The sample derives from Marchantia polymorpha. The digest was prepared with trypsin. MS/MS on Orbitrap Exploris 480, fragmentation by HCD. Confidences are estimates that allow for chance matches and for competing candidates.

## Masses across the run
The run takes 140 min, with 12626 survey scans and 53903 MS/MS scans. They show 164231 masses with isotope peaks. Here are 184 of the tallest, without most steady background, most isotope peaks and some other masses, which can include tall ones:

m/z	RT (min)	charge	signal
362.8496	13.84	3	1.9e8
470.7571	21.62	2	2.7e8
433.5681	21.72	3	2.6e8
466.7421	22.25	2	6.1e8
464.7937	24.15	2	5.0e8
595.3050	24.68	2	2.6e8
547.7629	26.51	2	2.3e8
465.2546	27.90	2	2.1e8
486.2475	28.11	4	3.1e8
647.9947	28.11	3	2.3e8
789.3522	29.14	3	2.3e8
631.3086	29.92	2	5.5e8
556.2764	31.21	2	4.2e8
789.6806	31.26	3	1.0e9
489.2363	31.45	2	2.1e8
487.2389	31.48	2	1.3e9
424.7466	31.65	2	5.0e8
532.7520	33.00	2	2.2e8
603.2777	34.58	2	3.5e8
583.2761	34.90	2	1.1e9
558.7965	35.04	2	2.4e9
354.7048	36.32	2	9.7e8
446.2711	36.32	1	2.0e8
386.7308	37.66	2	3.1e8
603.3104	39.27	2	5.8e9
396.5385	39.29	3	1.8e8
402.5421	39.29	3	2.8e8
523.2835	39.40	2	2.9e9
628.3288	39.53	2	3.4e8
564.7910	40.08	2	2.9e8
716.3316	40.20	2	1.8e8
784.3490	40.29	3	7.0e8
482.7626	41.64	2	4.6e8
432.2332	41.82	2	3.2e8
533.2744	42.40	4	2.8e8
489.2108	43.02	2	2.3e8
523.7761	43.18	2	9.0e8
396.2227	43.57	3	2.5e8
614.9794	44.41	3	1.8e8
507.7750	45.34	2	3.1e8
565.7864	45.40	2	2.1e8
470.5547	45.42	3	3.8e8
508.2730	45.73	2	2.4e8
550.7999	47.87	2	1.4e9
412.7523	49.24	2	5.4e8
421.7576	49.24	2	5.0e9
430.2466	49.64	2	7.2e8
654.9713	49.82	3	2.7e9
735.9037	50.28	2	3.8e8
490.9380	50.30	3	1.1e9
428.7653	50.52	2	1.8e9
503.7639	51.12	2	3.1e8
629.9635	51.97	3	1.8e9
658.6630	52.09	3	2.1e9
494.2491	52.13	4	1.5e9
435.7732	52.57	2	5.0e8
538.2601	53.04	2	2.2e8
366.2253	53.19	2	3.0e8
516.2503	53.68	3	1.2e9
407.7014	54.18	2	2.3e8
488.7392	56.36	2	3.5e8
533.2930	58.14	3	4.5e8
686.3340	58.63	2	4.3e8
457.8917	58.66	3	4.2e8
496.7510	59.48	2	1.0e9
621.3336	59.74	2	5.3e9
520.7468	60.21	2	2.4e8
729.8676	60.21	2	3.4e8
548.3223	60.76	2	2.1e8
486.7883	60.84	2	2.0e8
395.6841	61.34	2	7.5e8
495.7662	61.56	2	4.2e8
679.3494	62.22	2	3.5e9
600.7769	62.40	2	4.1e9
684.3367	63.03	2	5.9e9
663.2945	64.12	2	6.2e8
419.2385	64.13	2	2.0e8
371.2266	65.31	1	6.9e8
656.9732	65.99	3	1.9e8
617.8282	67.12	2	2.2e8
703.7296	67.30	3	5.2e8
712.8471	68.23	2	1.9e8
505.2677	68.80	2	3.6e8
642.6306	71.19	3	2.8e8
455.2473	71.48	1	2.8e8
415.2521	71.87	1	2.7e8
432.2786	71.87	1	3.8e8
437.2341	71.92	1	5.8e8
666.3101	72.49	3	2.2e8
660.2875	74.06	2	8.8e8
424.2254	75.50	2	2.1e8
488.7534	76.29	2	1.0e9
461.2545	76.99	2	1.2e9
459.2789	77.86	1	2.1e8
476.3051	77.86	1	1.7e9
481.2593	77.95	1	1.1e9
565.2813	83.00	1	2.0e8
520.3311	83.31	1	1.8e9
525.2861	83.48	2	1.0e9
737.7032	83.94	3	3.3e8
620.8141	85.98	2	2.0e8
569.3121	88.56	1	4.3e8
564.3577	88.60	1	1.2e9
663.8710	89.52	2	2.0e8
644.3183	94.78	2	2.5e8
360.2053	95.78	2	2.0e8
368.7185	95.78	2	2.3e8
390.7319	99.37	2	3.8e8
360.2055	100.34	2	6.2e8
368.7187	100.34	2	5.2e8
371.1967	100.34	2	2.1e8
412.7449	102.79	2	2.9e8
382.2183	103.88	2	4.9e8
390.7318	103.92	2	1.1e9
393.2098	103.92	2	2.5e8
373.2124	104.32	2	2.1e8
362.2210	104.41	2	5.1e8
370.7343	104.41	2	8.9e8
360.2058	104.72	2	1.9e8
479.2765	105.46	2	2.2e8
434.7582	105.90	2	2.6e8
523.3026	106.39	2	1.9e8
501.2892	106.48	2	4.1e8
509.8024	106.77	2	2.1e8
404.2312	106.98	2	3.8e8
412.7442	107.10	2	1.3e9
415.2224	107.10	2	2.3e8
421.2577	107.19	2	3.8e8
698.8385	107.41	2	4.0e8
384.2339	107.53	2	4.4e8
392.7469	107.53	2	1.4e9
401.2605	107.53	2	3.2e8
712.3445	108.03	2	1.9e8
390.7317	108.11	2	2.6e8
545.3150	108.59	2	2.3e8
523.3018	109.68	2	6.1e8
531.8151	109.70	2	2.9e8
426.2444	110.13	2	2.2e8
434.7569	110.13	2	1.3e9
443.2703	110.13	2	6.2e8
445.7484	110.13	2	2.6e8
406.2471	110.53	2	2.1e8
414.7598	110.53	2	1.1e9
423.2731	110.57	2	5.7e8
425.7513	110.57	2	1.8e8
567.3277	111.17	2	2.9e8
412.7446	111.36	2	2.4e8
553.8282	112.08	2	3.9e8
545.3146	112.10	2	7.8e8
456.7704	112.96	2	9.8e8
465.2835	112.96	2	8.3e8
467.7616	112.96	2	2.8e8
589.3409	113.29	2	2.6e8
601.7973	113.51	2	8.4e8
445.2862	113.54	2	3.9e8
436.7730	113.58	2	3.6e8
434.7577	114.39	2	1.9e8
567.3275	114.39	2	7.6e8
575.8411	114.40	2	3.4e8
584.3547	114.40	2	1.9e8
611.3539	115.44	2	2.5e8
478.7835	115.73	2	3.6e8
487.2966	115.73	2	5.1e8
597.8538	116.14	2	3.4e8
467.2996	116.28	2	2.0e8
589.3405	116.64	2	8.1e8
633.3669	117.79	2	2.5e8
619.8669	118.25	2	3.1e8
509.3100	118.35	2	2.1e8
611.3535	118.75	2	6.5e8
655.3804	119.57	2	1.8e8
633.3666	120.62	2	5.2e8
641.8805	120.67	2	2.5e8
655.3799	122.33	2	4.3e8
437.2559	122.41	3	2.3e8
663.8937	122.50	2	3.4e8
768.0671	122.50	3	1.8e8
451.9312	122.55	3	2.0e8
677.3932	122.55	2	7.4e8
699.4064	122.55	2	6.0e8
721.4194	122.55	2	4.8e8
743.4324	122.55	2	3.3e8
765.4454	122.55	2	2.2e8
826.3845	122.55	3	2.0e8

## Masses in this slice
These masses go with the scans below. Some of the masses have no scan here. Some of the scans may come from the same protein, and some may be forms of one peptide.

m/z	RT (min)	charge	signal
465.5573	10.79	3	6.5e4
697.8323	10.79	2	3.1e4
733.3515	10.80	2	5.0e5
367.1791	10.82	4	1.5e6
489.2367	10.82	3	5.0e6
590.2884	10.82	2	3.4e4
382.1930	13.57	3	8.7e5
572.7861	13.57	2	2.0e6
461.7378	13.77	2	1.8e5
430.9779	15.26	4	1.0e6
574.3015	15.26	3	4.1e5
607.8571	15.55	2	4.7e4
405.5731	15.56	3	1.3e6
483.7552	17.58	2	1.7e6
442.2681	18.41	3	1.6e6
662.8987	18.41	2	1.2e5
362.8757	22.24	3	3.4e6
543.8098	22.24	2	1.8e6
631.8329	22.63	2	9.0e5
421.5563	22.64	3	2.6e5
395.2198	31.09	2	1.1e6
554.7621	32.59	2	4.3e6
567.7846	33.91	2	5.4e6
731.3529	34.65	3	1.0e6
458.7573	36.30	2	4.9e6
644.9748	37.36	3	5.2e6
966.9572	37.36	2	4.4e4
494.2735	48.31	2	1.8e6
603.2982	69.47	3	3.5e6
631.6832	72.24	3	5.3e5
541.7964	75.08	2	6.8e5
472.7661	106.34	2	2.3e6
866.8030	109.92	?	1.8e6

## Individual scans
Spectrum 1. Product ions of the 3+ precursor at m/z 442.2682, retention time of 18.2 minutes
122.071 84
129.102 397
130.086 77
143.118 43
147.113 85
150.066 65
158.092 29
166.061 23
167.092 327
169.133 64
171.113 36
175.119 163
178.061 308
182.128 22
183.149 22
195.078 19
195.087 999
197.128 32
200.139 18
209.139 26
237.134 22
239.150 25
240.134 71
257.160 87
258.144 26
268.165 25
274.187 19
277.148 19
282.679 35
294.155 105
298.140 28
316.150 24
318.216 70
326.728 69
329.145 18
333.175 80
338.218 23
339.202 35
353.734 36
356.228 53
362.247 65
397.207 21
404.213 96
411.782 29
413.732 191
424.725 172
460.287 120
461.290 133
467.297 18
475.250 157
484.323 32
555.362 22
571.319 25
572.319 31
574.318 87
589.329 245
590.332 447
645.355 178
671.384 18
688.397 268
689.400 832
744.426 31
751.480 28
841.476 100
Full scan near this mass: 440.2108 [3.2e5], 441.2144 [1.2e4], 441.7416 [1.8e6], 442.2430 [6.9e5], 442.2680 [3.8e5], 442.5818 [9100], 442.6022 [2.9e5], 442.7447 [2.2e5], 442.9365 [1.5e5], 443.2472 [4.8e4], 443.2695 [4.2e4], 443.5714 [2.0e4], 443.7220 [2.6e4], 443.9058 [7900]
Matches: {"KQVKPVAVAAGEK": "99%"}
Peak assignments: y1+ at 147.113; y3+ at 333.175; y3++ at 167.092; y4+ at 404.213; y5+ at 475.250; y6+ at 574.318; y7+ at 645.355; y8+ at 744.426; y9+ at 841.476; b2+ at 257.160; b3+ at 356.228; b4+ at 484.323; b7+ at 751.480; y1-H2O+ at 129.102; y1-NH3+ at 130.086; y2-H2O+ at 258.144; y3-NH3+ at 316.150; b2-H2O+ at 239.150; b2-NH3+ at 240.134; b3-H2O+ at 338.218; b3-NH3+ at 339.202; b4-NH3+ at 467.297; b5-NH3++ at 282.679; internal-PVA at 268.165; internal-AAGE at 329.145
Probable co-eluting peptide: GHVESVVR (2+, m/z 441.74): y1+ at 175.119; b2+ at 195.087; y2+ at 274.187; b3+ at 294.155; y4+ at 460.287; y5+ at 589.329; y6+ at 688.397

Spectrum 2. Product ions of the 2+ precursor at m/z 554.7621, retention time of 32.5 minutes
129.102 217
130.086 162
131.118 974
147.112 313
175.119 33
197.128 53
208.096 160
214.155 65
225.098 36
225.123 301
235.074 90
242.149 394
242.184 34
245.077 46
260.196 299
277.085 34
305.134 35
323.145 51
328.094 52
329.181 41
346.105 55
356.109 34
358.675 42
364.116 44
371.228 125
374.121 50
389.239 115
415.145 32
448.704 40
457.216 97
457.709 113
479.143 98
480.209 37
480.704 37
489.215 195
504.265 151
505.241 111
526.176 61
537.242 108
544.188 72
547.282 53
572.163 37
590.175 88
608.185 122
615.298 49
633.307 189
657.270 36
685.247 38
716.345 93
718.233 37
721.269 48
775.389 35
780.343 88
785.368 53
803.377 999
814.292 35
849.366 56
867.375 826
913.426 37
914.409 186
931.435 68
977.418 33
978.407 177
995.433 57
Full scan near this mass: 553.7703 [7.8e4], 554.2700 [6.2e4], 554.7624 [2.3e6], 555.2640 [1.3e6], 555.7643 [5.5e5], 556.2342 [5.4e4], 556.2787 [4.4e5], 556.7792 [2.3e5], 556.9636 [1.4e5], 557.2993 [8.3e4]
Matches: {"LQSM(ox)EDELK": "99%"}
Peak assignments: y1+ at 147.112; y2+ at 260.196; y3+ at 389.239; y4+ at 504.265; y5+ at 633.307; y6+ at 780.343; y7+ at 867.375; y8+ at 995.433; b2+ at 242.149; b3+ at 329.181; y1-H2O+ at 129.102; y1-NH3+ at 130.086; y2-H2O+ at 242.184; y3-H2O+ at 371.228; y5-H2O+ at 615.298; y6-CH4SO+ at 716.345; y7-CH4SO+ at 803.377; y7-H2O+ at 849.366; y8-CH4SO+ at 931.435; y8-H2O+ at 977.418; y8-NH3+ at 978.407; y8-H2O++ at 489.215; b2-NH3+ at 225.123; a2+ at 214.155; internal-SM(ox) at 235.074; internal-ED at 245.077; internal-M(ox)E at 277.085; internal-SM(ox)E-H2O at 346.105; internal-EDE-H2O at 356.109; internal-SM(ox)E at 364.116; internal-EDE at 374.121; internal-SM(ox)ED at 479.143

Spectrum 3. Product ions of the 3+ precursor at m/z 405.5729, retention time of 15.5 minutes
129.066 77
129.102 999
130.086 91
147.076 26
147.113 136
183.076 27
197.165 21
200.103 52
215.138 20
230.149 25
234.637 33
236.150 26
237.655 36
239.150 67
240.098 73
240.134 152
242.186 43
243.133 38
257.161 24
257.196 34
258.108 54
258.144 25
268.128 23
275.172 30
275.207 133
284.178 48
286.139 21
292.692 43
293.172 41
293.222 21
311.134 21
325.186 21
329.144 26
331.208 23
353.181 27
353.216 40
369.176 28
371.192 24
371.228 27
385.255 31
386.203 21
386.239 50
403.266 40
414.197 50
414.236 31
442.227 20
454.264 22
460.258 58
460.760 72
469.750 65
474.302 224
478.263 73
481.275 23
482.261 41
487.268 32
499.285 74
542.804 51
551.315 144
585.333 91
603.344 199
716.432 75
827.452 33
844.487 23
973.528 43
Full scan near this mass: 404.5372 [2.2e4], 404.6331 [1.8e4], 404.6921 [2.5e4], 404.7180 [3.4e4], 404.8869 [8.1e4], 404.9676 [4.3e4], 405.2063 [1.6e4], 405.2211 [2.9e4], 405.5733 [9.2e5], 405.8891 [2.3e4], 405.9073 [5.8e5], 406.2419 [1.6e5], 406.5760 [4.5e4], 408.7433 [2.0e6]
Matches: {"LKEQLEAQKK": "99%"}
Peak assignments: y1+ at 147.113; y2+ at 275.207; y3+ at 403.266; y4+ at 474.302; y4++ at 237.655; y5+ at 603.344; y6+ at 716.432; y7+ at 844.487; y8+ at 973.528; y8++ at 487.268; y9++ at 551.315; b2+ at 242.186; b3+ at 371.228; b4+ at 499.285; y1-H2O+ at 129.102; y1-NH3+ at 130.086; y2-H2O+ at 257.196; y3-H2O+ at 385.255; y3-NH3+ at 386.239; y5-H2O+ at 585.333; y5-H2O++ at 293.172; y7-NH3+ at 827.452; y7-NH3++ at 414.236; y8-H2O++ at 478.263; y9-NH3++ at 542.804; b3-H2O+ at 353.216; b4-H2O+ at 481.275; b4-NH3+ at 482.261; internal-AQ at 200.103; internal-LE-CO at 215.138; internal-KE-CO at 230.149; internal-EQ-H2O at 240.098; internal-KE-H2O at 240.134; internal-LE at 243.133; internal-QK at 257.161; internal-EQ at 258.108; internal-KE at 258.144; internal-EAQ-H2O at 311.134; internal-EAQ at 329.144; internal-EQL-H2O at 353.181; internal-EQL at 371.192; internal-KEQ at 386.203; internal-QLEA at 442.227

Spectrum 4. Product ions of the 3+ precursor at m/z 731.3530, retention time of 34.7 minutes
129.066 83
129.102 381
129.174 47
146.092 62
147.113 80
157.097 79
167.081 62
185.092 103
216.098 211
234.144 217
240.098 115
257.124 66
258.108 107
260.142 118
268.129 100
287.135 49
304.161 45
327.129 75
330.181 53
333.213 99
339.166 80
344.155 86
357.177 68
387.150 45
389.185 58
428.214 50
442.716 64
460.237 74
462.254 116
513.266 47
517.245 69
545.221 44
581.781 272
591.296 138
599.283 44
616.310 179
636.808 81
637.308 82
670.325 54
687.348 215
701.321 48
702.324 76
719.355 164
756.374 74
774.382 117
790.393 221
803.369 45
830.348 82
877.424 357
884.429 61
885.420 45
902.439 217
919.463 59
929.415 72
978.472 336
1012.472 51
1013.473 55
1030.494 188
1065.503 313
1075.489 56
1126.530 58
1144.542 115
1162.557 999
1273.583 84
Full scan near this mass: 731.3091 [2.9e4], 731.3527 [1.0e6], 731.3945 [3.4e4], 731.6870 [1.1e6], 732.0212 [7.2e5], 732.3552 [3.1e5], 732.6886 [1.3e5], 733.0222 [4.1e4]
Matches: {"MKEQVASQQPSTSAQEEVSK": "99%"}
Peak assignments: y1+ at 147.113; y2+ at 234.144; y3+ at 333.213; y4+ at 462.254; y5+ at 591.296; y6+ at 719.355; y7+ at 790.393; y8+ at 877.424; y9+ at 978.472; y10+ at 1065.503; y11+ at 1162.557; y11++ at 581.781; b2+ at 260.142; b3+ at 389.185; b4+ at 517.245; b5+ at 616.310; b6+ at 687.348; b7+ at 774.382; b8+ at 902.439; b9+ at 1030.494; y1-H2O+ at 129.102; y6-NH3+ at 702.324; y11-H2O+ at 1144.542; y12-NH3+ at 1273.583; y12-H2O++ at 636.808; y13-NH3++ at 701.321; b5-NH3+ at 599.283; b6-NH3+ at 670.325; b7-H2O+ at 756.374; b8-H2O+ at 884.429; b8-NH3+ at 885.420; b8-H2O++ at 442.716; b9-NH3+ at 1013.473; internal-PS-CO at 157.097; internal-PS-H2O at 167.081; internal-PS at 185.092; internal-SQ at 216.098; internal-EQ-H2O at 240.098; internal-QQ at 257.124; internal-EQ at 258.108; internal-ASQ at 287.135; internal-EQV-H2O at 339.166; internal-SQQ at 344.155; internal-EQV at 357.177; internal-QEE at 387.150; internal-EQVA at 428.214; y12-H2O++ iso1 at 637.308

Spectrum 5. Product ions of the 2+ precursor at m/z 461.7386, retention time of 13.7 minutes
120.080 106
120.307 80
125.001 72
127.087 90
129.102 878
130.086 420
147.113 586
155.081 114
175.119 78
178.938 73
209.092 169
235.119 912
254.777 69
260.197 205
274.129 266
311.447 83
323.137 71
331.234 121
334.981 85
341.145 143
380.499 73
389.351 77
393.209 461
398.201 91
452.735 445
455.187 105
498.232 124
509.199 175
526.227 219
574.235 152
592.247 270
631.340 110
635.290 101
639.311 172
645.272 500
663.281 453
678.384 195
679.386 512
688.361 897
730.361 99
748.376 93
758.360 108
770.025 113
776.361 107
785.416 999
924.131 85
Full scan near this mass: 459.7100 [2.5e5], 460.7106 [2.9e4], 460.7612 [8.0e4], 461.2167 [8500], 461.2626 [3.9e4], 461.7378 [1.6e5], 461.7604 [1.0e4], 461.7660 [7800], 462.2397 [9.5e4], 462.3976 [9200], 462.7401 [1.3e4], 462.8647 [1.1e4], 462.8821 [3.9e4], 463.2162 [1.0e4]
Matches: {"HPGGENALK": "99%"}
Peak assignments: y1+ at 147.113; y2+ at 260.197; y3+ at 331.234; y6+ at 631.340; y7+ at 688.361; y8+ at 785.416; y8++ at 393.209; b2+ at 235.119; b6+ at 592.247; b7+ at 663.281; b8+ at 776.361; y1-H2O+ at 129.102; y1-NH3+ at 130.086; b3-H2O+ at 274.129; b6-H2O+ at 574.235; b7-H2O+ at 645.272; b7-H2O++ at 323.137; b8-H2O+ at 758.360; a7+ at 635.290; a8+ at 748.376; precursor-H2O++ at 452.735; internal-PG-CO at 127.087; internal-PG at 155.081; internal-PGGE at 341.145; internal-PGGEN at 455.187; internal-PGGENA at 526.227

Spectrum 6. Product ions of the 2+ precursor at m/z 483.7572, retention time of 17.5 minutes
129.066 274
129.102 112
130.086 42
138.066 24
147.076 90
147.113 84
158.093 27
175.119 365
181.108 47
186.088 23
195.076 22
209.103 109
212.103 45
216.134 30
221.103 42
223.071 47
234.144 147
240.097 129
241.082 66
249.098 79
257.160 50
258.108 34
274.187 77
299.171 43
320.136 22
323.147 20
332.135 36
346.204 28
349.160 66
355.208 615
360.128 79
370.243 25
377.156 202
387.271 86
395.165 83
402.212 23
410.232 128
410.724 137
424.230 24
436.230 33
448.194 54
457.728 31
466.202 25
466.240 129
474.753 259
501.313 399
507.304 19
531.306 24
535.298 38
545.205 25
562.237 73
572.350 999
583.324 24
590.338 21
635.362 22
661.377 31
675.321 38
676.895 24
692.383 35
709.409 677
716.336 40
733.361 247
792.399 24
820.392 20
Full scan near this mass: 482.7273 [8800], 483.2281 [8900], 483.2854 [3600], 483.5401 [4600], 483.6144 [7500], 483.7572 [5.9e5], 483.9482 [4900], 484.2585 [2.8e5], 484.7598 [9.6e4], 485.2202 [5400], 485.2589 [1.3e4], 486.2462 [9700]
Matches: {"EQHANLVR": "99%"}
Peak assignments: y1+ at 175.119; y2+ at 274.187; y3+ at 387.271; y4+ at 501.313; y5+ at 572.350; y6+ at 709.409; y6++ at 355.208; b2+ at 258.108; b3+ at 395.165; b4+ at 466.202; b7+ at 792.399; y1-NH3+ at 158.093; y2-NH3+ at 257.160; y3-NH3+ at 370.243; y6-NH3+ at 692.383; y7-NH3++ at 410.724; b2-H2O+ at 240.097; b2-NH3+ at 241.082; b3-H2O+ at 377.156; b4-H2O+ at 448.194; b5-H2O+ at 562.237; b6-H2O+ at 675.321; precursor-H2O++ at 474.753; internal-HA-CO at 181.108; internal-AN at 186.088; internal-HA at 209.103; internal-ANL at 299.171; internal-HAN at 323.147; internal-HANL at 436.230

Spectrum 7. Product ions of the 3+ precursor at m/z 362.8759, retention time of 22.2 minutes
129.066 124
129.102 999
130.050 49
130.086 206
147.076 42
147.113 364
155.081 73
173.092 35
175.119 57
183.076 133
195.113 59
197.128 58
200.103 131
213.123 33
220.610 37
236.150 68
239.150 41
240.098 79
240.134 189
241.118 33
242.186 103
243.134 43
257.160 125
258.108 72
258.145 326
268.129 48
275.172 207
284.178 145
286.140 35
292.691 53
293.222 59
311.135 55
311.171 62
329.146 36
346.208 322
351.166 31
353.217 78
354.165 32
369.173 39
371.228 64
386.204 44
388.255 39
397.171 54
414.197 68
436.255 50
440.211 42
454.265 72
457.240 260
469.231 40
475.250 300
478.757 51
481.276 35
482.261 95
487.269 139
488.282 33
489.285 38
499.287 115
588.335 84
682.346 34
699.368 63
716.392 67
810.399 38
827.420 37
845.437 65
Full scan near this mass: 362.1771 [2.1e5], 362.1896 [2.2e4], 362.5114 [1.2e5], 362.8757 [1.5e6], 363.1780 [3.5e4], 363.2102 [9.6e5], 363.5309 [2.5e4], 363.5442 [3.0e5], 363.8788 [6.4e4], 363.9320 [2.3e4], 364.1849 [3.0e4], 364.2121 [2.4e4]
Against scan 3, the neutral mass is about 128.09 Da lighter. Shared peaks include that scan's b2+, b3+, b4+ and y1+. Moved by the same mass: scan 3's y3+ to 275.172 (y2+ here), y4+ to 346.208 (y3+ here), y5+ to 475.250 (y4+ here), y6+ to 588.335 (y5+ here), y7+ to 716.392 (y6+ here).
Matches: {"LKEQLEAQK": "99%"}
Peak assignments: y1+ at 147.113; y2+ at 275.172; y3+ at 346.208; y4+ at 475.250; y5+ at 588.335; y6+ at 716.392; y7+ at 845.437; y8++ at 487.269; b2+ at 242.186; b3+ at 371.228; b4+ at 499.287; y1-H2O+ at 129.102; y1-NH3+ at 130.086; y2-H2O+ at 257.160; y2-NH3+ at 258.145; y4-H2O+ at 457.240; y6-NH3+ at 699.368; y7-H2O+ at 827.420; y8-NH3++ at 478.757; b3-H2O+ at 353.217; b4-H2O+ at 481.276; b4-NH3+ at 482.261; internal-AQ at 200.103; internal-EQ-H2O at 240.098; internal-LE at 243.134; internal-EQ at 258.108; internal-EAQ-H2O at 311.135; internal-EAQ at 329.146; internal-KEQ at 386.204

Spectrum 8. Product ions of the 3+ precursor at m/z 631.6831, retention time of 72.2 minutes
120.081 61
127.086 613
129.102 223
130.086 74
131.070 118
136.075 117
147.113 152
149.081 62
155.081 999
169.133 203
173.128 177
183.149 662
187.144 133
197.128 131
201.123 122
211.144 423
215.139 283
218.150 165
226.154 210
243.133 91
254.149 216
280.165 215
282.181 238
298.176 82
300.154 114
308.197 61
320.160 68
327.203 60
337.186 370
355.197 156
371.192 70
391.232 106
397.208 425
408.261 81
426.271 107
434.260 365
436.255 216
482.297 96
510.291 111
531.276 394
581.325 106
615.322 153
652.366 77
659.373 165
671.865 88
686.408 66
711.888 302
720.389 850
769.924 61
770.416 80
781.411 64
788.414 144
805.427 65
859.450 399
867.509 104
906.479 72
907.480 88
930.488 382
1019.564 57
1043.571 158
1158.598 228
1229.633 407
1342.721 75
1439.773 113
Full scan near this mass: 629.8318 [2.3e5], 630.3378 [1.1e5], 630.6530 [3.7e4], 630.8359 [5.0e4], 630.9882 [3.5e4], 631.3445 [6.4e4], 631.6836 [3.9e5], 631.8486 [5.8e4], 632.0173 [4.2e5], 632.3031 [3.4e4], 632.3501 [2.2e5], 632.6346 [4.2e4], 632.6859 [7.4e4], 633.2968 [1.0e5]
Matches: {"GPVTVPIADLAAEKPSEAK": "99%"}
Peak assignments: y1+ at 147.113; y2+ at 218.150; y5+ at 531.276; y6+ at 659.373; y7+ at 788.414; y8+ at 859.450; y9+ at 930.488; y10+ at 1043.571; y11+ at 1158.598; y12+ at 1229.633; y12++ at 615.322; y13+ at 1342.721; y13++ at 671.865; y14+ at 1439.773; y14++ at 720.389; y15++ at 769.924; b2+ at 155.081; b3+ at 254.149; b4+ at 355.197; y1-H2O+ at 129.102; y1-NH3+ at 130.086; y2-NH3+ at 201.123; b4-H2O+ at 337.186; b5-H2O+ at 436.255; a2+ at 127.086; a3+ at 226.154; a4+ at 327.203; internal-PV-CO at 169.133; internal-PI-CO at 183.149; internal-PV at 197.128; internal-PI at 211.144; internal-PVT-H2O at 280.165; internal-PIA at 282.181; internal-PVT at 298.176; internal-IAD at 300.154; internal-ADLA at 371.192; internal-PIAD at 397.208; internal-PIADL at 510.291; internal-PIADLA at 581.325

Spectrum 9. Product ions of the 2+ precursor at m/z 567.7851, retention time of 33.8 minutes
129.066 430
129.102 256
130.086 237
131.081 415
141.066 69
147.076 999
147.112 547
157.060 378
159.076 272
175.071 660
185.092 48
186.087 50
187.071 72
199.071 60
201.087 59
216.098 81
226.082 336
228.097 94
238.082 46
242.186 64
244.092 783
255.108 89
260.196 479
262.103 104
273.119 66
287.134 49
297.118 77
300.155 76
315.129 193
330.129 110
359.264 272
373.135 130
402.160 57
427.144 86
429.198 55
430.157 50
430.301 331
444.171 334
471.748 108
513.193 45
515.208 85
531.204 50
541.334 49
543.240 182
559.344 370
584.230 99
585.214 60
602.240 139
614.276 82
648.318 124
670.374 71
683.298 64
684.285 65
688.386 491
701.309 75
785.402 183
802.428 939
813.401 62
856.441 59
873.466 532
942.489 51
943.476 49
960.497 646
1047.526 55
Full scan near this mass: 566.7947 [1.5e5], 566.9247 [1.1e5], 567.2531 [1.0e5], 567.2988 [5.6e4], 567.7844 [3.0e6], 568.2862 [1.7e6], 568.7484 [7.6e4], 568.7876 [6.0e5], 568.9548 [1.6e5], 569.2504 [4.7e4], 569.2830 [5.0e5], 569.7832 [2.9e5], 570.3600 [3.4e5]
Matches: {"SSSANEEAVLK": "99%"}
Peak assignments: y1+ at 147.112; y2+ at 260.196; y3+ at 359.264; y4+ at 430.301; y5+ at 559.344; y6+ at 688.386; y7+ at 802.428; y8+ at 873.466; y9+ at 960.497; y10+ at 1047.526; b2+ at 175.071; b3+ at 262.103; y1-H2O+ at 129.102; y1-NH3+ at 130.086; y2-H2O+ at 242.186; y5-H2O+ at 541.334; y6-H2O+ at 670.374; y7-NH3+ at 785.402; y8-NH3+ at 856.441; y9-H2O+ at 942.489; y9-NH3+ at 943.476; y9-H2O++ at 471.748; b2-H2O+ at 157.060; b3-H2O+ at 244.092; b4-H2O+ at 315.129; b5-NH3+ at 430.157; a2+ at 147.076; internal-SA-CO at 131.081; internal-SA-H2O at 141.066; internal-SA at 159.076; internal-AN at 186.087; internal-EA at 201.087; internal-SAN-H2O at 255.108; internal-SAN at 273.119; internal-EAV at 300.155; internal-EEA at 330.129; internal-NEE at 373.135; internal-SANE at 402.160; internal-EEAV at 429.198; internal-ANEE at 444.171

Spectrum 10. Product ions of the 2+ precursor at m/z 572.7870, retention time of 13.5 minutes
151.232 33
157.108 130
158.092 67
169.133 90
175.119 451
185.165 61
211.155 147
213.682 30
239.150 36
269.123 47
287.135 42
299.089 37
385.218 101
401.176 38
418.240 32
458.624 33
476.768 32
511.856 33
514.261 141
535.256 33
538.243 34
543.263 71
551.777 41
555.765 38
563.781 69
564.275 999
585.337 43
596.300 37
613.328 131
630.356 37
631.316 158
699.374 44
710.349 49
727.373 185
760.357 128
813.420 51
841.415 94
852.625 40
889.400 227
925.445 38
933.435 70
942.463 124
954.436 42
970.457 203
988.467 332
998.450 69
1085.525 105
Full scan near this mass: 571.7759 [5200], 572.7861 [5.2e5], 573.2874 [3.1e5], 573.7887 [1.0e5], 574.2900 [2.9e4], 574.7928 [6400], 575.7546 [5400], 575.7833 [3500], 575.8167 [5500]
Matches: {"RVEEVNNER": "99%"}
Peak assignments: y1+ at 175.119; y5+ at 631.316; y6+ at 760.357; y7+ at 889.400; y8+ at 988.467; b3+ at 385.218; b4+ at 514.261; b5+ at 613.328; b6+ at 727.373; b7+ at 841.415; b8+ at 970.457; y1-H2O+ at 157.108; y1-NH3+ at 158.092; y2-NH3+ at 287.135; y3-NH3+ at 401.176; b2-NH3+ at 239.150; b5-NH3+ at 596.300; b6-NH3+ at 710.349; a5+ at 585.337; a6+ at 699.374; a7+ at 813.420; a8+ at 942.463; precursor-H2O++ at 563.781; precursor-NH3++ at 564.275

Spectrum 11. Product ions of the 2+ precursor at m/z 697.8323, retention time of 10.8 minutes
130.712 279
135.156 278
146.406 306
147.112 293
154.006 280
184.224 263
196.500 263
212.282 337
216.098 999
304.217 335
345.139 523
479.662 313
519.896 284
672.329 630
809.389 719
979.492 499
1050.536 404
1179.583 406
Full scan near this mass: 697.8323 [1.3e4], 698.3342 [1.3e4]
Matches: {"SQEAAVHHETSAK": "99%"}
Peak assignments: y1+ at 147.112; y6+ at 672.329; y7+ at 809.389; y9+ at 979.492; y10+ at 1050.536; y11+ at 1179.583; b2+ at 216.098; b3+ at 345.139

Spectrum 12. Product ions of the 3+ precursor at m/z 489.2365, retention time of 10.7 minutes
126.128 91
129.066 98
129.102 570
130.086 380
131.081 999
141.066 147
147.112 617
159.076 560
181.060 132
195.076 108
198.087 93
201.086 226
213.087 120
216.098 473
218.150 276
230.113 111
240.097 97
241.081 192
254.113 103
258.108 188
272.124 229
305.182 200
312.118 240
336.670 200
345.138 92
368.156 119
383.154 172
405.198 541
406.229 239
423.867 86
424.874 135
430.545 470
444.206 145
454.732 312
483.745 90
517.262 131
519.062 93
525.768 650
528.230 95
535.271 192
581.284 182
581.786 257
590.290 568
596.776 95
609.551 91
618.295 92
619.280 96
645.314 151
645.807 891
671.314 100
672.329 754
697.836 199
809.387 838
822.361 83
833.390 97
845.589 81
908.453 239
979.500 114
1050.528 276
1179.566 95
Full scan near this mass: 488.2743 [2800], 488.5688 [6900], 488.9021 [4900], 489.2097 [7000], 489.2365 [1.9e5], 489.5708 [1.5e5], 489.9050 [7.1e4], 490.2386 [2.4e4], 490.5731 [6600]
Relative to scan 11, the neutral mass is about 71.04 Da heavier. The two peak together, so the shorter may have broken off the longer in the ion source. The peaks in common include that scan's y1+, y6+, y7+, y9+, y10+ and y11+.
Matches: {"ASQEAAVHHETSAK": "99%"}
Peak assignments: y1+ at 147.112; y2+ at 218.150; y3+ at 305.182; y4+ at 406.229; y5+ at 535.271; y6+ at 672.329; y6++ at 336.670; y7+ at 809.387; y7++ at 405.198; y8+ at 908.453; y8++ at 454.732; y9+ at 979.500; y10+ at 1050.528; y10++ at 525.768; y11+ at 1179.566; y11++ at 590.290; y13++ at 697.836; b2+ at 159.076; y1-H2O+ at 129.102; y1-NH3+ at 130.086; y5-H2O+ at 517.262; y11-H2O++ at 581.284; y12-H2O++ at 645.314; y12-NH3++ at 645.807; b2-H2O+ at 141.066; a2+ at 131.081; internal-SQ-H2O at 198.087; internal-EA at 201.086; internal-SQ at 216.098; internal-QE-CO at 230.113; internal-QE-H2O at 240.097; internal-EAA-H2O at 254.113; internal-QE at 258.108; internal-EAA at 272.124; internal-SQE at 345.138; internal-HET at 368.156; y11-H2O++ iso1 at 581.786

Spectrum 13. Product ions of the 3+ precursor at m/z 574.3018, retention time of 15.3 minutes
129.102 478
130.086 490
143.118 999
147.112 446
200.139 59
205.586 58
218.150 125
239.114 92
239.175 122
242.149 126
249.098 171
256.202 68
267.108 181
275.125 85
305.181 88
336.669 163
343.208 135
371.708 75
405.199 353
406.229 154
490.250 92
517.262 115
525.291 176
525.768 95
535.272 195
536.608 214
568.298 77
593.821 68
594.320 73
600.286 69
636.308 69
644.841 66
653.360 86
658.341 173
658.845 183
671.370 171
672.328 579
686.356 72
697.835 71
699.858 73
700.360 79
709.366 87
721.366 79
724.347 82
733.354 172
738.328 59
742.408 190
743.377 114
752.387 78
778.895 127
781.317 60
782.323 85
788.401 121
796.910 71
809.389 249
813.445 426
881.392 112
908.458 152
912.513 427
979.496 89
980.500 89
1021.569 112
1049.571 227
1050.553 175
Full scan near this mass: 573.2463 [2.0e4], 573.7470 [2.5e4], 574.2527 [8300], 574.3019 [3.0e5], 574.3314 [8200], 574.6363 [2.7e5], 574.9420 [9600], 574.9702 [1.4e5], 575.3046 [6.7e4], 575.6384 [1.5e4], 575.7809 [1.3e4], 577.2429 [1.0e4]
Against scan 12, this peptide measures about 255.20 Da heavier. The peaks in common include that scan's y6+, y6++, y7+, y7++, y8+, y9+, y10++ and y13++.
Matches: {"LK(me)ASQEAAVHHETSAK": "85%"}
Peak assignments: y1+ at 147.112; y2+ at 218.150; y3+ at 305.181; y4+ at 406.229; y5+ at 535.272; y6+ at 672.328; y6++ at 336.669; y7+ at 809.389; y7++ at 405.199; y8+ at 908.458; y9+ at 979.496; y9++ at 490.250; y10++ at 525.768; y13++ at 697.835; y14++ at 733.354; y15+++ at 536.608; b2+ at 256.202; b6+ at 671.370; b7+ at 742.408; b7++ at 371.708; b8+ at 813.445; b9+ at 912.513; b10+ at 1049.571; b10++ at 525.291; b11++ at 593.821; b12++ at 658.341; b14++ at 752.387; y1-H2O+ at 129.102; y1-NH3+ at 130.086; y2-H2O+ at 200.139; y5-H2O+ at 517.262; y14-H2O++ at 724.347; b2-NH3+ at 239.175; b6-H2O+ at 653.360; b13-H2O++ at 699.858; b14-H2O++ at 743.377; b15-H2O++ at 778.895; precursor-H2O+++ at 568.298; internal-HE-CO at 239.114; internal-AAV at 242.149; internal-HE-H2O at 249.098; internal-HE at 267.108; internal-HH at 275.125; b11++ iso1 at 594.320; b12++ iso1 at 658.845; b13-H2O++ iso1 at 700.360; y9+ iso1 at 980.500

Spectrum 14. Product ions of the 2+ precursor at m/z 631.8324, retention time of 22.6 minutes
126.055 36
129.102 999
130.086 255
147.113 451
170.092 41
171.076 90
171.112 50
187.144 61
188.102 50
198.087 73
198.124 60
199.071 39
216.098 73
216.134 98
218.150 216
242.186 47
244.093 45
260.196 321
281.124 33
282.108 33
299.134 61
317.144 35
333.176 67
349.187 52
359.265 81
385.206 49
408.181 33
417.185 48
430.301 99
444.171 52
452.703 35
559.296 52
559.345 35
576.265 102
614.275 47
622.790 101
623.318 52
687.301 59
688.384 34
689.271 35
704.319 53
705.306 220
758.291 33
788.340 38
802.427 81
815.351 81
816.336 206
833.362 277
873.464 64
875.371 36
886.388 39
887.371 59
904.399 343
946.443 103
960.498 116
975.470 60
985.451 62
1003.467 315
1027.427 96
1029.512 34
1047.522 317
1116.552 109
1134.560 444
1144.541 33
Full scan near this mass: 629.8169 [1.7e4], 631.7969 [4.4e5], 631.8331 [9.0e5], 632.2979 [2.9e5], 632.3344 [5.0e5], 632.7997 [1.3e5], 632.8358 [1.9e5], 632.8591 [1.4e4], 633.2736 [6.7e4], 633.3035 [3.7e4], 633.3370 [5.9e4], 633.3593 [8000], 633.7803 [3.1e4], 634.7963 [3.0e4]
Against scan 9, this peptide measures about 128.09 Da heavier. Shared peaks include scan 9's y3+, y4+, y5+, y6+, y7+, y8+, y9+ and y10+.
Matches: {"KSSSANEEAVLK": "99%"}
Peak assignments: y1+ at 147.113; y2+ at 260.196; y3+ at 359.265; y4+ at 430.301; y5+ at 559.345; y6+ at 688.384; y7+ at 802.427; y8+ at 873.464; y9+ at 960.498; y10+ at 1047.522; y11+ at 1134.560; b2+ at 216.134; b7+ at 704.319; b8+ at 833.362; b8++ at 417.185; b9+ at 904.399; b9++ at 452.703; b10+ at 1003.467; b11+ at 1116.552; y1-H2O+ at 129.102; y1-NH3+ at 130.086; y2-H2O+ at 242.186; y10-H2O+ at 1029.512; b2-H2O+ at 198.124; b8-H2O+ at 815.351; b8-NH3+ at 816.336; b8-H2O++ at 408.181; b9-H2O+ at 886.388; b9-NH3+ at 887.371; b10-H2O+ at 985.451; a10+ at 975.470; precursor-NH3++ at 623.318; internal-AV at 171.112; internal-NE-CO at 216.098; internal-NE at 244.093; internal-ANEE at 444.171

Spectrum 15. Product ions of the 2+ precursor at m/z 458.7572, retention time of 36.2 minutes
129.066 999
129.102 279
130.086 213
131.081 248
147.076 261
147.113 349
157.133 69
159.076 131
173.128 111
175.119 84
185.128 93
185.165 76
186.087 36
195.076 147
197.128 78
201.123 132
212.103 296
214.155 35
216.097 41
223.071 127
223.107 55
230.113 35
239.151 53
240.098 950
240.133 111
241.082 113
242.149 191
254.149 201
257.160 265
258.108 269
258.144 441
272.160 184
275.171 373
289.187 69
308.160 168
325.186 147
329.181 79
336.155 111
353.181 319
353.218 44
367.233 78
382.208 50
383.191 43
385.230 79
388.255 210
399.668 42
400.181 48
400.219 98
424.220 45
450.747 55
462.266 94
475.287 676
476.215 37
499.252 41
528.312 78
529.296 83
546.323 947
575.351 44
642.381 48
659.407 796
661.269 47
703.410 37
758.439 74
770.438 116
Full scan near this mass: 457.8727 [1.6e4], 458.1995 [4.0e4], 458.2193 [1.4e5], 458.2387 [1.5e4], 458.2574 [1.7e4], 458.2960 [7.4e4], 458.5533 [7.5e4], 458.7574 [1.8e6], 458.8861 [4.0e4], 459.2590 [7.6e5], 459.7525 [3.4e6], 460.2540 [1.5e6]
Matches: {"EQLASLQK": "99%"}
Peak assignments: y1+ at 147.113; y2+ at 275.171; y3+ at 388.255; y4+ at 475.287; y5+ at 546.323; y6+ at 659.407; b2+ at 258.108; y1-H2O+ at 129.102; y1-NH3+ at 130.086; y2-H2O+ at 257.160; y2-NH3+ at 258.144; y5-H2O+ at 528.312; y5-NH3+ at 529.296; y6-NH3+ at 642.381; y7-NH3+ at 770.438; y7-H2O++ at 385.230; b2-H2O+ at 240.098; b2-NH3+ at 241.082; b3-H2O+ at 353.181; b4-H2O+ at 424.220; a2+ at 230.113; internal-AS-CO at 131.081; internal-LA-CO at 157.133; internal-AS at 159.076; internal-SL-CO at 173.128; internal-LA at 185.128; internal-SL at 201.123; internal-QL-CO at 214.155; internal-QL at 242.149; internal-LAS-H2O at 254.149; internal-LAS at 272.160; internal-SLQ at 329.181; internal-QLAS at 400.219

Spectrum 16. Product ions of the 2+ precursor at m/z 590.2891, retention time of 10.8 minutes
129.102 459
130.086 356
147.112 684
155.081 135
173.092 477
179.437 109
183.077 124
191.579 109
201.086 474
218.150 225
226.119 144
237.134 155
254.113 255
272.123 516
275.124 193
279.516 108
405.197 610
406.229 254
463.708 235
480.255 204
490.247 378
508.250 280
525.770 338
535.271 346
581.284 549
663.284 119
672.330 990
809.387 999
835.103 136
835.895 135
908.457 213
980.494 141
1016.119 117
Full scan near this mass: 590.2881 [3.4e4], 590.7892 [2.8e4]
Relative to scan 11, the neutral mass is about 215.09 Da lighter. The two peak together, so the shorter may have broken off the longer in the ion source. Recurring here: that scan's y1+, y6+ and y7+.
Matches: {"EAAVHHETSAK": "99%"}
Peak assignments: y1+ at 147.112; y2+ at 218.150; y4+ at 406.229; y5+ at 535.271; y6+ at 672.330; y7+ at 809.387; y7++ at 405.197; y8+ at 908.457; y9++ at 490.247; y10++ at 525.770; b2+ at 201.086; b3+ at 272.123; b5+ at 508.250; y1-H2O+ at 129.102; y1-NH3+ at 130.086; b2-H2O+ at 183.077; b3-H2O+ at 254.113; a2+ at 173.092; a5+ at 480.255; precursor-H2O++ at 581.284; internal-VH at 237.134; internal-HH at 275.124

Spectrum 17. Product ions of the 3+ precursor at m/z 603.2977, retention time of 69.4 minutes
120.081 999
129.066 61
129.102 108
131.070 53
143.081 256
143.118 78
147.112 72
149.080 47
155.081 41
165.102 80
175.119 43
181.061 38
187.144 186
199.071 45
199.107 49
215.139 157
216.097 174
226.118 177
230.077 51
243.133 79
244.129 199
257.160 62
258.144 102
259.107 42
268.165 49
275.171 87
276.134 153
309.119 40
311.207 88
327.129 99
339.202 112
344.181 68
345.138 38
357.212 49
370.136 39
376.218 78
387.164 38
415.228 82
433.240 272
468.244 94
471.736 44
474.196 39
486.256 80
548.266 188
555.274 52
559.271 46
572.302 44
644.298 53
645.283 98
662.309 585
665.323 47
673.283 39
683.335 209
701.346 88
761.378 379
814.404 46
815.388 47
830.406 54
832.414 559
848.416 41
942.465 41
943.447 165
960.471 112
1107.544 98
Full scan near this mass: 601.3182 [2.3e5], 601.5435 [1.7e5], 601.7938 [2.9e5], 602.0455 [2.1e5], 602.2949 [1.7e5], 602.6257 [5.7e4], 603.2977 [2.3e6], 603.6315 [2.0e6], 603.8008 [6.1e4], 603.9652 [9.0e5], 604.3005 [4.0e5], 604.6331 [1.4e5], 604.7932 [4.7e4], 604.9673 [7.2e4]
Matches: {"AATLESQFQAVNDGTQK": "99%"}
Peak assignments: y1+ at 147.112; y2+ at 275.171; y3+ at 376.218; y4+ at 433.240; y5+ at 548.266; y6+ at 662.309; y7+ at 761.378; y8+ at 832.414; y9+ at 960.471; y10+ at 1107.544; b2+ at 143.081; b3+ at 244.129; b4+ at 357.212; b5+ at 486.256; b7+ at 701.346; b8+ at 848.416; y1-H2O+ at 129.102; y2-H2O+ at 257.160; y2-NH3+ at 258.144; y4-H2O+ at 415.228; y6-H2O+ at 644.298; y6-NH3+ at 645.283; y8-H2O+ at 814.404; y8-NH3+ at 815.388; y9-H2O+ at 942.465; y9-NH3+ at 943.447; y9-H2O++ at 471.736; b3-H2O+ at 226.118; b4-H2O+ at 339.202; b5-H2O+ at 468.244; b6-H2O+ at 555.274; b7-H2O+ at 683.335; b8-H2O+ at 830.406; internal-TL-CO at 187.144; internal-TL at 215.139; internal-SQ at 216.097; internal-ND at 230.077; internal-LE at 243.133; internal-QF at 276.134; internal-ESQ-H2O at 327.129; internal-TLE at 344.181; internal-ESQ at 345.138; imm(F) at 120.081

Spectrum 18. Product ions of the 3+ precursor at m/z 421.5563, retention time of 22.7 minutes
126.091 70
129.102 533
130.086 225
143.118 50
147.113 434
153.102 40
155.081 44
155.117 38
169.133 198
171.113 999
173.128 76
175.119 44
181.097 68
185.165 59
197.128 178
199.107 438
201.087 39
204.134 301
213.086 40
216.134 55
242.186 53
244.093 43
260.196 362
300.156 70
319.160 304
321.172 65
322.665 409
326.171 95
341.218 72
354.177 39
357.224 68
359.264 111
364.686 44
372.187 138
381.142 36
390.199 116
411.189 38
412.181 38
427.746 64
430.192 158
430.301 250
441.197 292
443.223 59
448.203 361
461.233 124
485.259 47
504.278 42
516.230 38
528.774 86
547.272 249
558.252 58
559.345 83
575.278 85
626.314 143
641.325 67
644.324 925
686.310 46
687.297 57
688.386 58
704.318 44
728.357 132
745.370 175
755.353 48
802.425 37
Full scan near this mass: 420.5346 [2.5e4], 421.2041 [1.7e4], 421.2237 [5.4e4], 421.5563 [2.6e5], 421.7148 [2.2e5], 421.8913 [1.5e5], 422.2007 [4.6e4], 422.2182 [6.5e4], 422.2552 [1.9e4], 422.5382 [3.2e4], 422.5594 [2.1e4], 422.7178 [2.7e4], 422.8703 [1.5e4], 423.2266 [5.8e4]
The same neutral mass as scan 14, in a different charge state and at about the same time. Shared peaks include that scan's b7+, y1+, y2+, y3+, y4+, y5+, y6+ and y7+.
Matches: {"KSSSANEEAVLK": "99%"}
Peak assignments: y1+ at 147.113; y2+ at 260.196; y3+ at 359.264; y4+ at 430.301; y5+ at 559.345; y6+ at 688.386; y7+ at 802.425; b2+ at 216.134; b4+ at 390.199; b5+ at 461.233; b6+ at 575.278; b7+ at 704.318; y1-H2O+ at 129.102; y1-NH3+ at 130.086; y2-H2O+ at 242.186; b2-NH3+ at 199.107; b4-H2O+ at 372.187; b5-H2O+ at 443.223; b6-NH3+ at 558.252; b7-H2O+ at 686.310; b7-NH3+ at 687.297; internal-EAV at 300.156

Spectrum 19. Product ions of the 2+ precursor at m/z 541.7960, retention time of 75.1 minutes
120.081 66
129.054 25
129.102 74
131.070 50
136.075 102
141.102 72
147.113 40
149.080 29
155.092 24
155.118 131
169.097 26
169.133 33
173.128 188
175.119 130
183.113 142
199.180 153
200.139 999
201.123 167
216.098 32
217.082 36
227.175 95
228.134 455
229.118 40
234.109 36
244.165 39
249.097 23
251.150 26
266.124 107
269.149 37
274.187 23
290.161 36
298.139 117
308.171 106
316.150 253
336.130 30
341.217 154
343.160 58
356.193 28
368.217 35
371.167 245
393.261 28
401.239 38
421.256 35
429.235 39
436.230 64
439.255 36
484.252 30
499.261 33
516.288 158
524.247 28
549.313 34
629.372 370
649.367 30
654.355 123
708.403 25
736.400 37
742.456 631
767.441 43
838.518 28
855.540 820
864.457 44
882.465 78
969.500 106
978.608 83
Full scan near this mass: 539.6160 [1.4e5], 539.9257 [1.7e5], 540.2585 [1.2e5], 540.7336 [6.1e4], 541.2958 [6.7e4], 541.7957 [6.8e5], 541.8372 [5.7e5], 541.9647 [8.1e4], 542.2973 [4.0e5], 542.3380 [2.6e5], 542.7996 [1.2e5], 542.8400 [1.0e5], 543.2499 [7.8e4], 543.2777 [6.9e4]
Matches: {"LSDLLGLHQS": "99%"}
Peak assignments: y2+ at 234.109; y3+ at 371.167; y4+ at 484.252; y6+ at 654.355; y7+ at 767.441; y8+ at 882.465; y9+ at 969.500; b2+ at 201.123; b3+ at 316.150; b4+ at 429.235; y2-H2O+ at 216.098; y2-NH3+ at 217.082; y5-NH3+ at 524.247; y8-H2O+ at 864.457; b2-H2O+ at 183.113; b3-H2O+ at 298.139; a2+ at 173.128; a4+ at 401.239; internal-GLH at 308.171; internal-LGLH at 421.256; internal-GLHQ at 436.230

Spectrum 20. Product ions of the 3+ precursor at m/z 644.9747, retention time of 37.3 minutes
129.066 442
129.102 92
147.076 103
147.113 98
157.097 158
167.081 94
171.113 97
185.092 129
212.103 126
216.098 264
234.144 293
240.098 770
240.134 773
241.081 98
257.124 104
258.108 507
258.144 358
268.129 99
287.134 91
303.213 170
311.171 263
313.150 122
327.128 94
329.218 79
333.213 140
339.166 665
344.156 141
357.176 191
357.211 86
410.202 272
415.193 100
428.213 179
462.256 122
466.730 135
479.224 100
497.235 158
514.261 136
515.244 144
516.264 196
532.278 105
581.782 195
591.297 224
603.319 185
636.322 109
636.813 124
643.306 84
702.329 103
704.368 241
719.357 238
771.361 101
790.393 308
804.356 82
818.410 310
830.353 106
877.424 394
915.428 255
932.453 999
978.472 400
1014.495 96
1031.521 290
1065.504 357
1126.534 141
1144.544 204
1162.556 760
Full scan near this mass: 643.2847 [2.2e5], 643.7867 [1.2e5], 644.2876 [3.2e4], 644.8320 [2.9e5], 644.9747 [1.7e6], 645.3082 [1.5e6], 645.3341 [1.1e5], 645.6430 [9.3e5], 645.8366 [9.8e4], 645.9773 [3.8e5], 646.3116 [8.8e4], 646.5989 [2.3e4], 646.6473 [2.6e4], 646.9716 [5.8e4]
Relative to scan 4, this peptide measures about 259.13 Da lighter. Shared peaks include that scan's y5+, y6+, y7+, y8+, y9+, y10+, y11+ and y11++. Shifted by that mass: scan 4's b4+ to 258.108 (b2+ here), b5+ to 357.176 (b3+ here), b6+ to 428.213 (b4+ here), b7+ to 515.244 (b5+ here), b8+ to 643.306 (b6+ here).
Matches: {"EQVASQQPSTSAQEEVSK": "99%"}
Peak assignments: y1+ at 147.113; y2+ at 234.144; y3+ at 333.213; y4+ at 462.256; y5+ at 591.297; y6+ at 719.357; y7+ at 790.393; y8+ at 877.424; y9+ at 978.472; y10+ at 1065.504; y11+ at 1162.556; y11++ at 581.782; b2+ at 258.108; b3+ at 357.176; b4+ at 428.213; b5+ at 515.244; b6+ at 643.306; b7+ at 771.361; y1-H2O+ at 129.102; y6-NH3+ at 702.329; y11-H2O+ at 1144.544; b2-H2O+ at 240.098; b2-NH3+ at 241.081; b3-H2O+ at 339.166; b4-H2O+ at 410.202; b5-H2O+ at 497.235; internal-PS-CO at 157.097; internal-PS-H2O at 167.081; internal-VA at 171.113; internal-PS at 185.092; internal-SQ at 216.098; internal-VAS-H2O at 240.134; internal-QQ at 257.124; internal-VAS at 258.144; internal-ASQ at 287.134; internal-QPS at 313.150; internal-SQQ at 344.156; internal-ASQQ at 415.193

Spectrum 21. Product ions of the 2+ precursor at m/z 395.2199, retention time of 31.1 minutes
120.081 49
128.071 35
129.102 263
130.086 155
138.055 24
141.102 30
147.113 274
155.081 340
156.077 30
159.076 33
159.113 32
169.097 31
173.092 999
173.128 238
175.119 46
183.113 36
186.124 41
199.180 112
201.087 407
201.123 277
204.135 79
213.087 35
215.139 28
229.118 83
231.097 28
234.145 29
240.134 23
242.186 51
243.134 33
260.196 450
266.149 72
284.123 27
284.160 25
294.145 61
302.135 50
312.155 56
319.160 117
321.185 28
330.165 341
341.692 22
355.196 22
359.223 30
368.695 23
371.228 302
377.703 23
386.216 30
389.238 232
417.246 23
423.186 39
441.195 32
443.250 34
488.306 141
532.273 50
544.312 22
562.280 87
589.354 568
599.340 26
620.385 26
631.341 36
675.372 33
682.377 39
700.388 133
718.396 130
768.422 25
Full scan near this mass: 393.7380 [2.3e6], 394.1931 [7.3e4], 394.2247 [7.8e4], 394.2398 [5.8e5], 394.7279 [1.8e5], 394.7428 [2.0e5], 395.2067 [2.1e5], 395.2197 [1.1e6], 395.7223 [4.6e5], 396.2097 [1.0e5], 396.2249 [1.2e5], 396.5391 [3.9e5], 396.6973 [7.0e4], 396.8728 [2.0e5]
Matches: {"AETVELK": "99%"}
Peak assignments: y1+ at 147.113; y2+ at 260.196; y3+ at 389.238; y4+ at 488.306; y5+ at 589.354; y6+ at 718.396; b2+ at 201.087; b3+ at 302.135; y1-H2O+ at 129.102; y1-NH3+ at 130.086; y2-H2O+ at 242.186; y3-H2O+ at 371.228; y6-H2O+ at 700.388; b3-H2O+ at 284.123; a2+ at 173.092; precursor-H2O++ at 386.216; internal-TV-CO at 173.128; internal-TV-H2O at 183.113; internal-TV at 201.123; internal-ET-H2O at 213.087; internal-EL-CO at 215.139; internal-VE at 229.118; internal-ET at 231.097; internal-EL at 243.134; internal-ETV-H2O at 312.155; internal-ETV at 330.165; internal-TVEL at 443.250

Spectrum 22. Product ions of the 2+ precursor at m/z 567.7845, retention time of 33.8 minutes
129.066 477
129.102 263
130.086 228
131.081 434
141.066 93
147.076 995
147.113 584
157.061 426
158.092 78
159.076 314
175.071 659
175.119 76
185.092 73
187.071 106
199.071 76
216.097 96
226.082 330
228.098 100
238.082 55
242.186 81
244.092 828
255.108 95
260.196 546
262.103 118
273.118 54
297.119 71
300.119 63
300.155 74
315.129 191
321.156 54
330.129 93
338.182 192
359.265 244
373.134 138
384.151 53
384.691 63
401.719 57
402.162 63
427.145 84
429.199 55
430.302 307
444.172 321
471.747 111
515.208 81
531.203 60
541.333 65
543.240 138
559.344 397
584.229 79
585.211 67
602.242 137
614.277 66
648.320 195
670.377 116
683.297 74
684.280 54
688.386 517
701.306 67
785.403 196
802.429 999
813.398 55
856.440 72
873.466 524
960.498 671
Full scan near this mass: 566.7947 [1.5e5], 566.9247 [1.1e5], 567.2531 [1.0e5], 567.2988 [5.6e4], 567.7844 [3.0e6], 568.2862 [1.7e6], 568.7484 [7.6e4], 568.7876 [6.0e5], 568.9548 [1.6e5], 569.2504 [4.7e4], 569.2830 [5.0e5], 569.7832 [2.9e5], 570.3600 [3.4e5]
The same precursor as scan 9 and at about the same time. Shared peaks include scan 9's y2+, y3+, y4+, y5+, y6+, y7+, y8+ and y9+.
Matches: {"SSSANEEAVLK": "99%"}
Peak assignments: y1+ at 147.113; y2+ at 260.196; y3+ at 359.265; y4+ at 430.302; y5+ at 559.344; y6+ at 688.386; y7+ at 802.429; y7++ at 401.719; y8+ at 873.466; y9+ at 960.498; b2+ at 175.071; b3+ at 262.103; y1-H2O+ at 129.102; y1-NH3+ at 130.086; y2-H2O+ at 242.186; y5-H2O+ at 541.333; y6-H2O+ at 670.377; y7-NH3+ at 785.403; y8-NH3+ at 856.440; y9-H2O++ at 471.747; b2-H2O+ at 157.061; b3-H2O+ at 244.092; b4-H2O+ at 315.129; a2+ at 147.076; internal-SA-CO at 131.081; internal-SA-H2O at 141.066; internal-SA at 159.076; internal-SAN-H2O at 255.108; internal-SAN at 273.118; internal-EAV at 300.155; internal-EEA at 330.129; internal-NEE at 373.134; internal-SANE at 402.162; internal-EEAV at 429.199; internal-ANEE at 444.172

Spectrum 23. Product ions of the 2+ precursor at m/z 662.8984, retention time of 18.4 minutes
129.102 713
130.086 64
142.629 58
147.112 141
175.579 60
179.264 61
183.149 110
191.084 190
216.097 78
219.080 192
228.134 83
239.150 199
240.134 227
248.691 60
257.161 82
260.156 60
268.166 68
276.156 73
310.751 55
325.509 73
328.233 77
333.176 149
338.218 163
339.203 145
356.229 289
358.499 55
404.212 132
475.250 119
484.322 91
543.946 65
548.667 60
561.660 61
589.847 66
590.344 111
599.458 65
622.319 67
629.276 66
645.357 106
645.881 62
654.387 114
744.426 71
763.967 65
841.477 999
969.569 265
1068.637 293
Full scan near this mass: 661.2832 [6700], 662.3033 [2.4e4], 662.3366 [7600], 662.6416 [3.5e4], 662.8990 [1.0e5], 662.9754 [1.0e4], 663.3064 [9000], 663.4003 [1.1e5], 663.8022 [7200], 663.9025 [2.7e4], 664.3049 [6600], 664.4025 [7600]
Same neutral mass as scan 1, at another charge and at about the same time. Recurring here: that scan's b4+, y1+, y3+, y4+, y5+, y7+, y8+ and y9+.
Matches: {"KQVKPVAVAAGEK": "99%"}
Peak assignments: y1+ at 147.112; y2+ at 276.156; y3+ at 333.176; y4+ at 404.212; y5+ at 475.250; y7+ at 645.357; y8+ at 744.426; y9+ at 841.477; y10+ at 969.569; y11+ at 1068.637; b2+ at 257.161; b3+ at 356.229; b4+ at 484.322; b12++ at 589.847; y1-H2O+ at 129.102; y1-NH3+ at 130.086; y12-NH3++ at 590.344; b2-H2O+ at 239.150; b2-NH3+ at 240.134; b3-H2O+ at 338.218; b3-NH3+ at 339.203; a3+ at 328.233; precursor-NH3++ at 654.387; internal-QV at 228.134; internal-PVA at 268.166

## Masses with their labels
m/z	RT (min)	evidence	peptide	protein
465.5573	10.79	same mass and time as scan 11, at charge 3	SQEAAVHHETSAK	Uncharacterized protein (A0A176VM78)
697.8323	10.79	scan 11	SQEAAVHHETSAK	Uncharacterized protein (A0A176VM78)
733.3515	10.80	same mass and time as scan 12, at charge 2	ASQEAAVHHETSAK	Uncharacterized protein (A0A176VM78)
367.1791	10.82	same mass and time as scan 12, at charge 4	ASQEAAVHHETSAK	Uncharacterized protein (A0A176VM78)
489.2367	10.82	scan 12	ASQEAAVHHETSAK	Uncharacterized protein (A0A176VM78)
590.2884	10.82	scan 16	EAAVHHETSAK	Uncharacterized protein (A0A176VM78)
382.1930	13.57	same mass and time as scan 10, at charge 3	RVEEVNNER	Uncharacterized protein (A0A176VM78)
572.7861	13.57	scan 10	RVEEVNNER	Uncharacterized protein (A0A176VM78)
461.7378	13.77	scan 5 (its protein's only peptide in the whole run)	HPGGENALK	Cytochrome b5 heme-binding domain-containing protein (A0A176W6I9) (rests on one peptide)
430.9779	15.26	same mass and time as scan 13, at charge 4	LK(me)ASQEAAVHHETSAK	Uncharacterized protein (A0A176VM78)
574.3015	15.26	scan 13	LK(me)ASQEAAVHHETSAK	Uncharacterized protein (A0A176VM78)
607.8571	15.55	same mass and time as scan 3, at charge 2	LKEQLEAQKK	Uncharacterized protein (A0A176VM78)
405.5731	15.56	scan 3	LKEQLEAQKK	Uncharacterized protein (A0A176VM78)
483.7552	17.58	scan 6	EQHANLVR	Uncharacterized protein (A0A176VM78)
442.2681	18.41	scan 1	KQVKPVAVAAGEK	Uncharacterized protein (A0AAF6B2D4)
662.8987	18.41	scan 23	KQVKPVAVAAGEK	Uncharacterized protein (A0AAF6B2D4)
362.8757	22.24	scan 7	LKEQLEAQK	Uncharacterized protein (A0A176VM78)
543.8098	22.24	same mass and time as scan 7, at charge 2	LKEQLEAQK	Uncharacterized protein (A0A176VM78)
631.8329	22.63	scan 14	KSSSANEEAVLK	Uncharacterized protein (A0A176VM78)
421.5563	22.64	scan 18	KSSSANEEAVLK	Uncharacterized protein (A0A176VM78)
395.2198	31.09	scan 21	AETVELK	NAC domain-containing protein (A0A176WDG2)
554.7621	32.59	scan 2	LQSM(ox)EDELK	Uncharacterized protein (A0A176VM78)
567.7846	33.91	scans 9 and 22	SSSANEEAVLK	Uncharacterized protein (A0A176VM78)
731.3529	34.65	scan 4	MKEQVASQQPSTSAQEEVSK	Uncharacterized protein (A0A176VM78)
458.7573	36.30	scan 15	EQLASLQK	Uncharacterized protein (A0A176VM78)
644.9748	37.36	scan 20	EQVASQQPSTSAQEEVSK	Uncharacterized protein (A0A176VM78)
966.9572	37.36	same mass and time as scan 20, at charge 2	EQVASQQPSTSAQEEVSK	Uncharacterized protein (A0A176VM78)
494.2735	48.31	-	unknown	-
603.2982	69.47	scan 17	AATLESQFQAVNDGTQK	Uncharacterized protein (A0A176VM78)
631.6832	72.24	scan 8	GPVTVPIADLAAEKPSEAK	NAC domain-containing protein (A0A176WDG2)
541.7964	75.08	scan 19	LSDLLGLHQS	Uncharacterized protein (A0A176VM78)
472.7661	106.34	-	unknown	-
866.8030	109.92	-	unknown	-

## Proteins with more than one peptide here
- Scans 2, 3, 4, 6, 7, 9, 10, 11, 12, 13, 14, 15, 16, 17, 18, 19, 20 and 22: 16 peptides of Uncharacterized protein (AXG93_3256s1110, A0A176VM78). These scans cover residues 869-884, 893-902, 939-947, 1002-1018, 1061-1069, 1124-1131, 1148-1155 and 1167-1207 of its 1312 residues.
- Scans 8 and 21: 2 peptides of NAC domain-containing protein (AXG93_1962s1350, A0A176WDG2). These scans cover residues 437-455 and 462-468 of its 841 residues.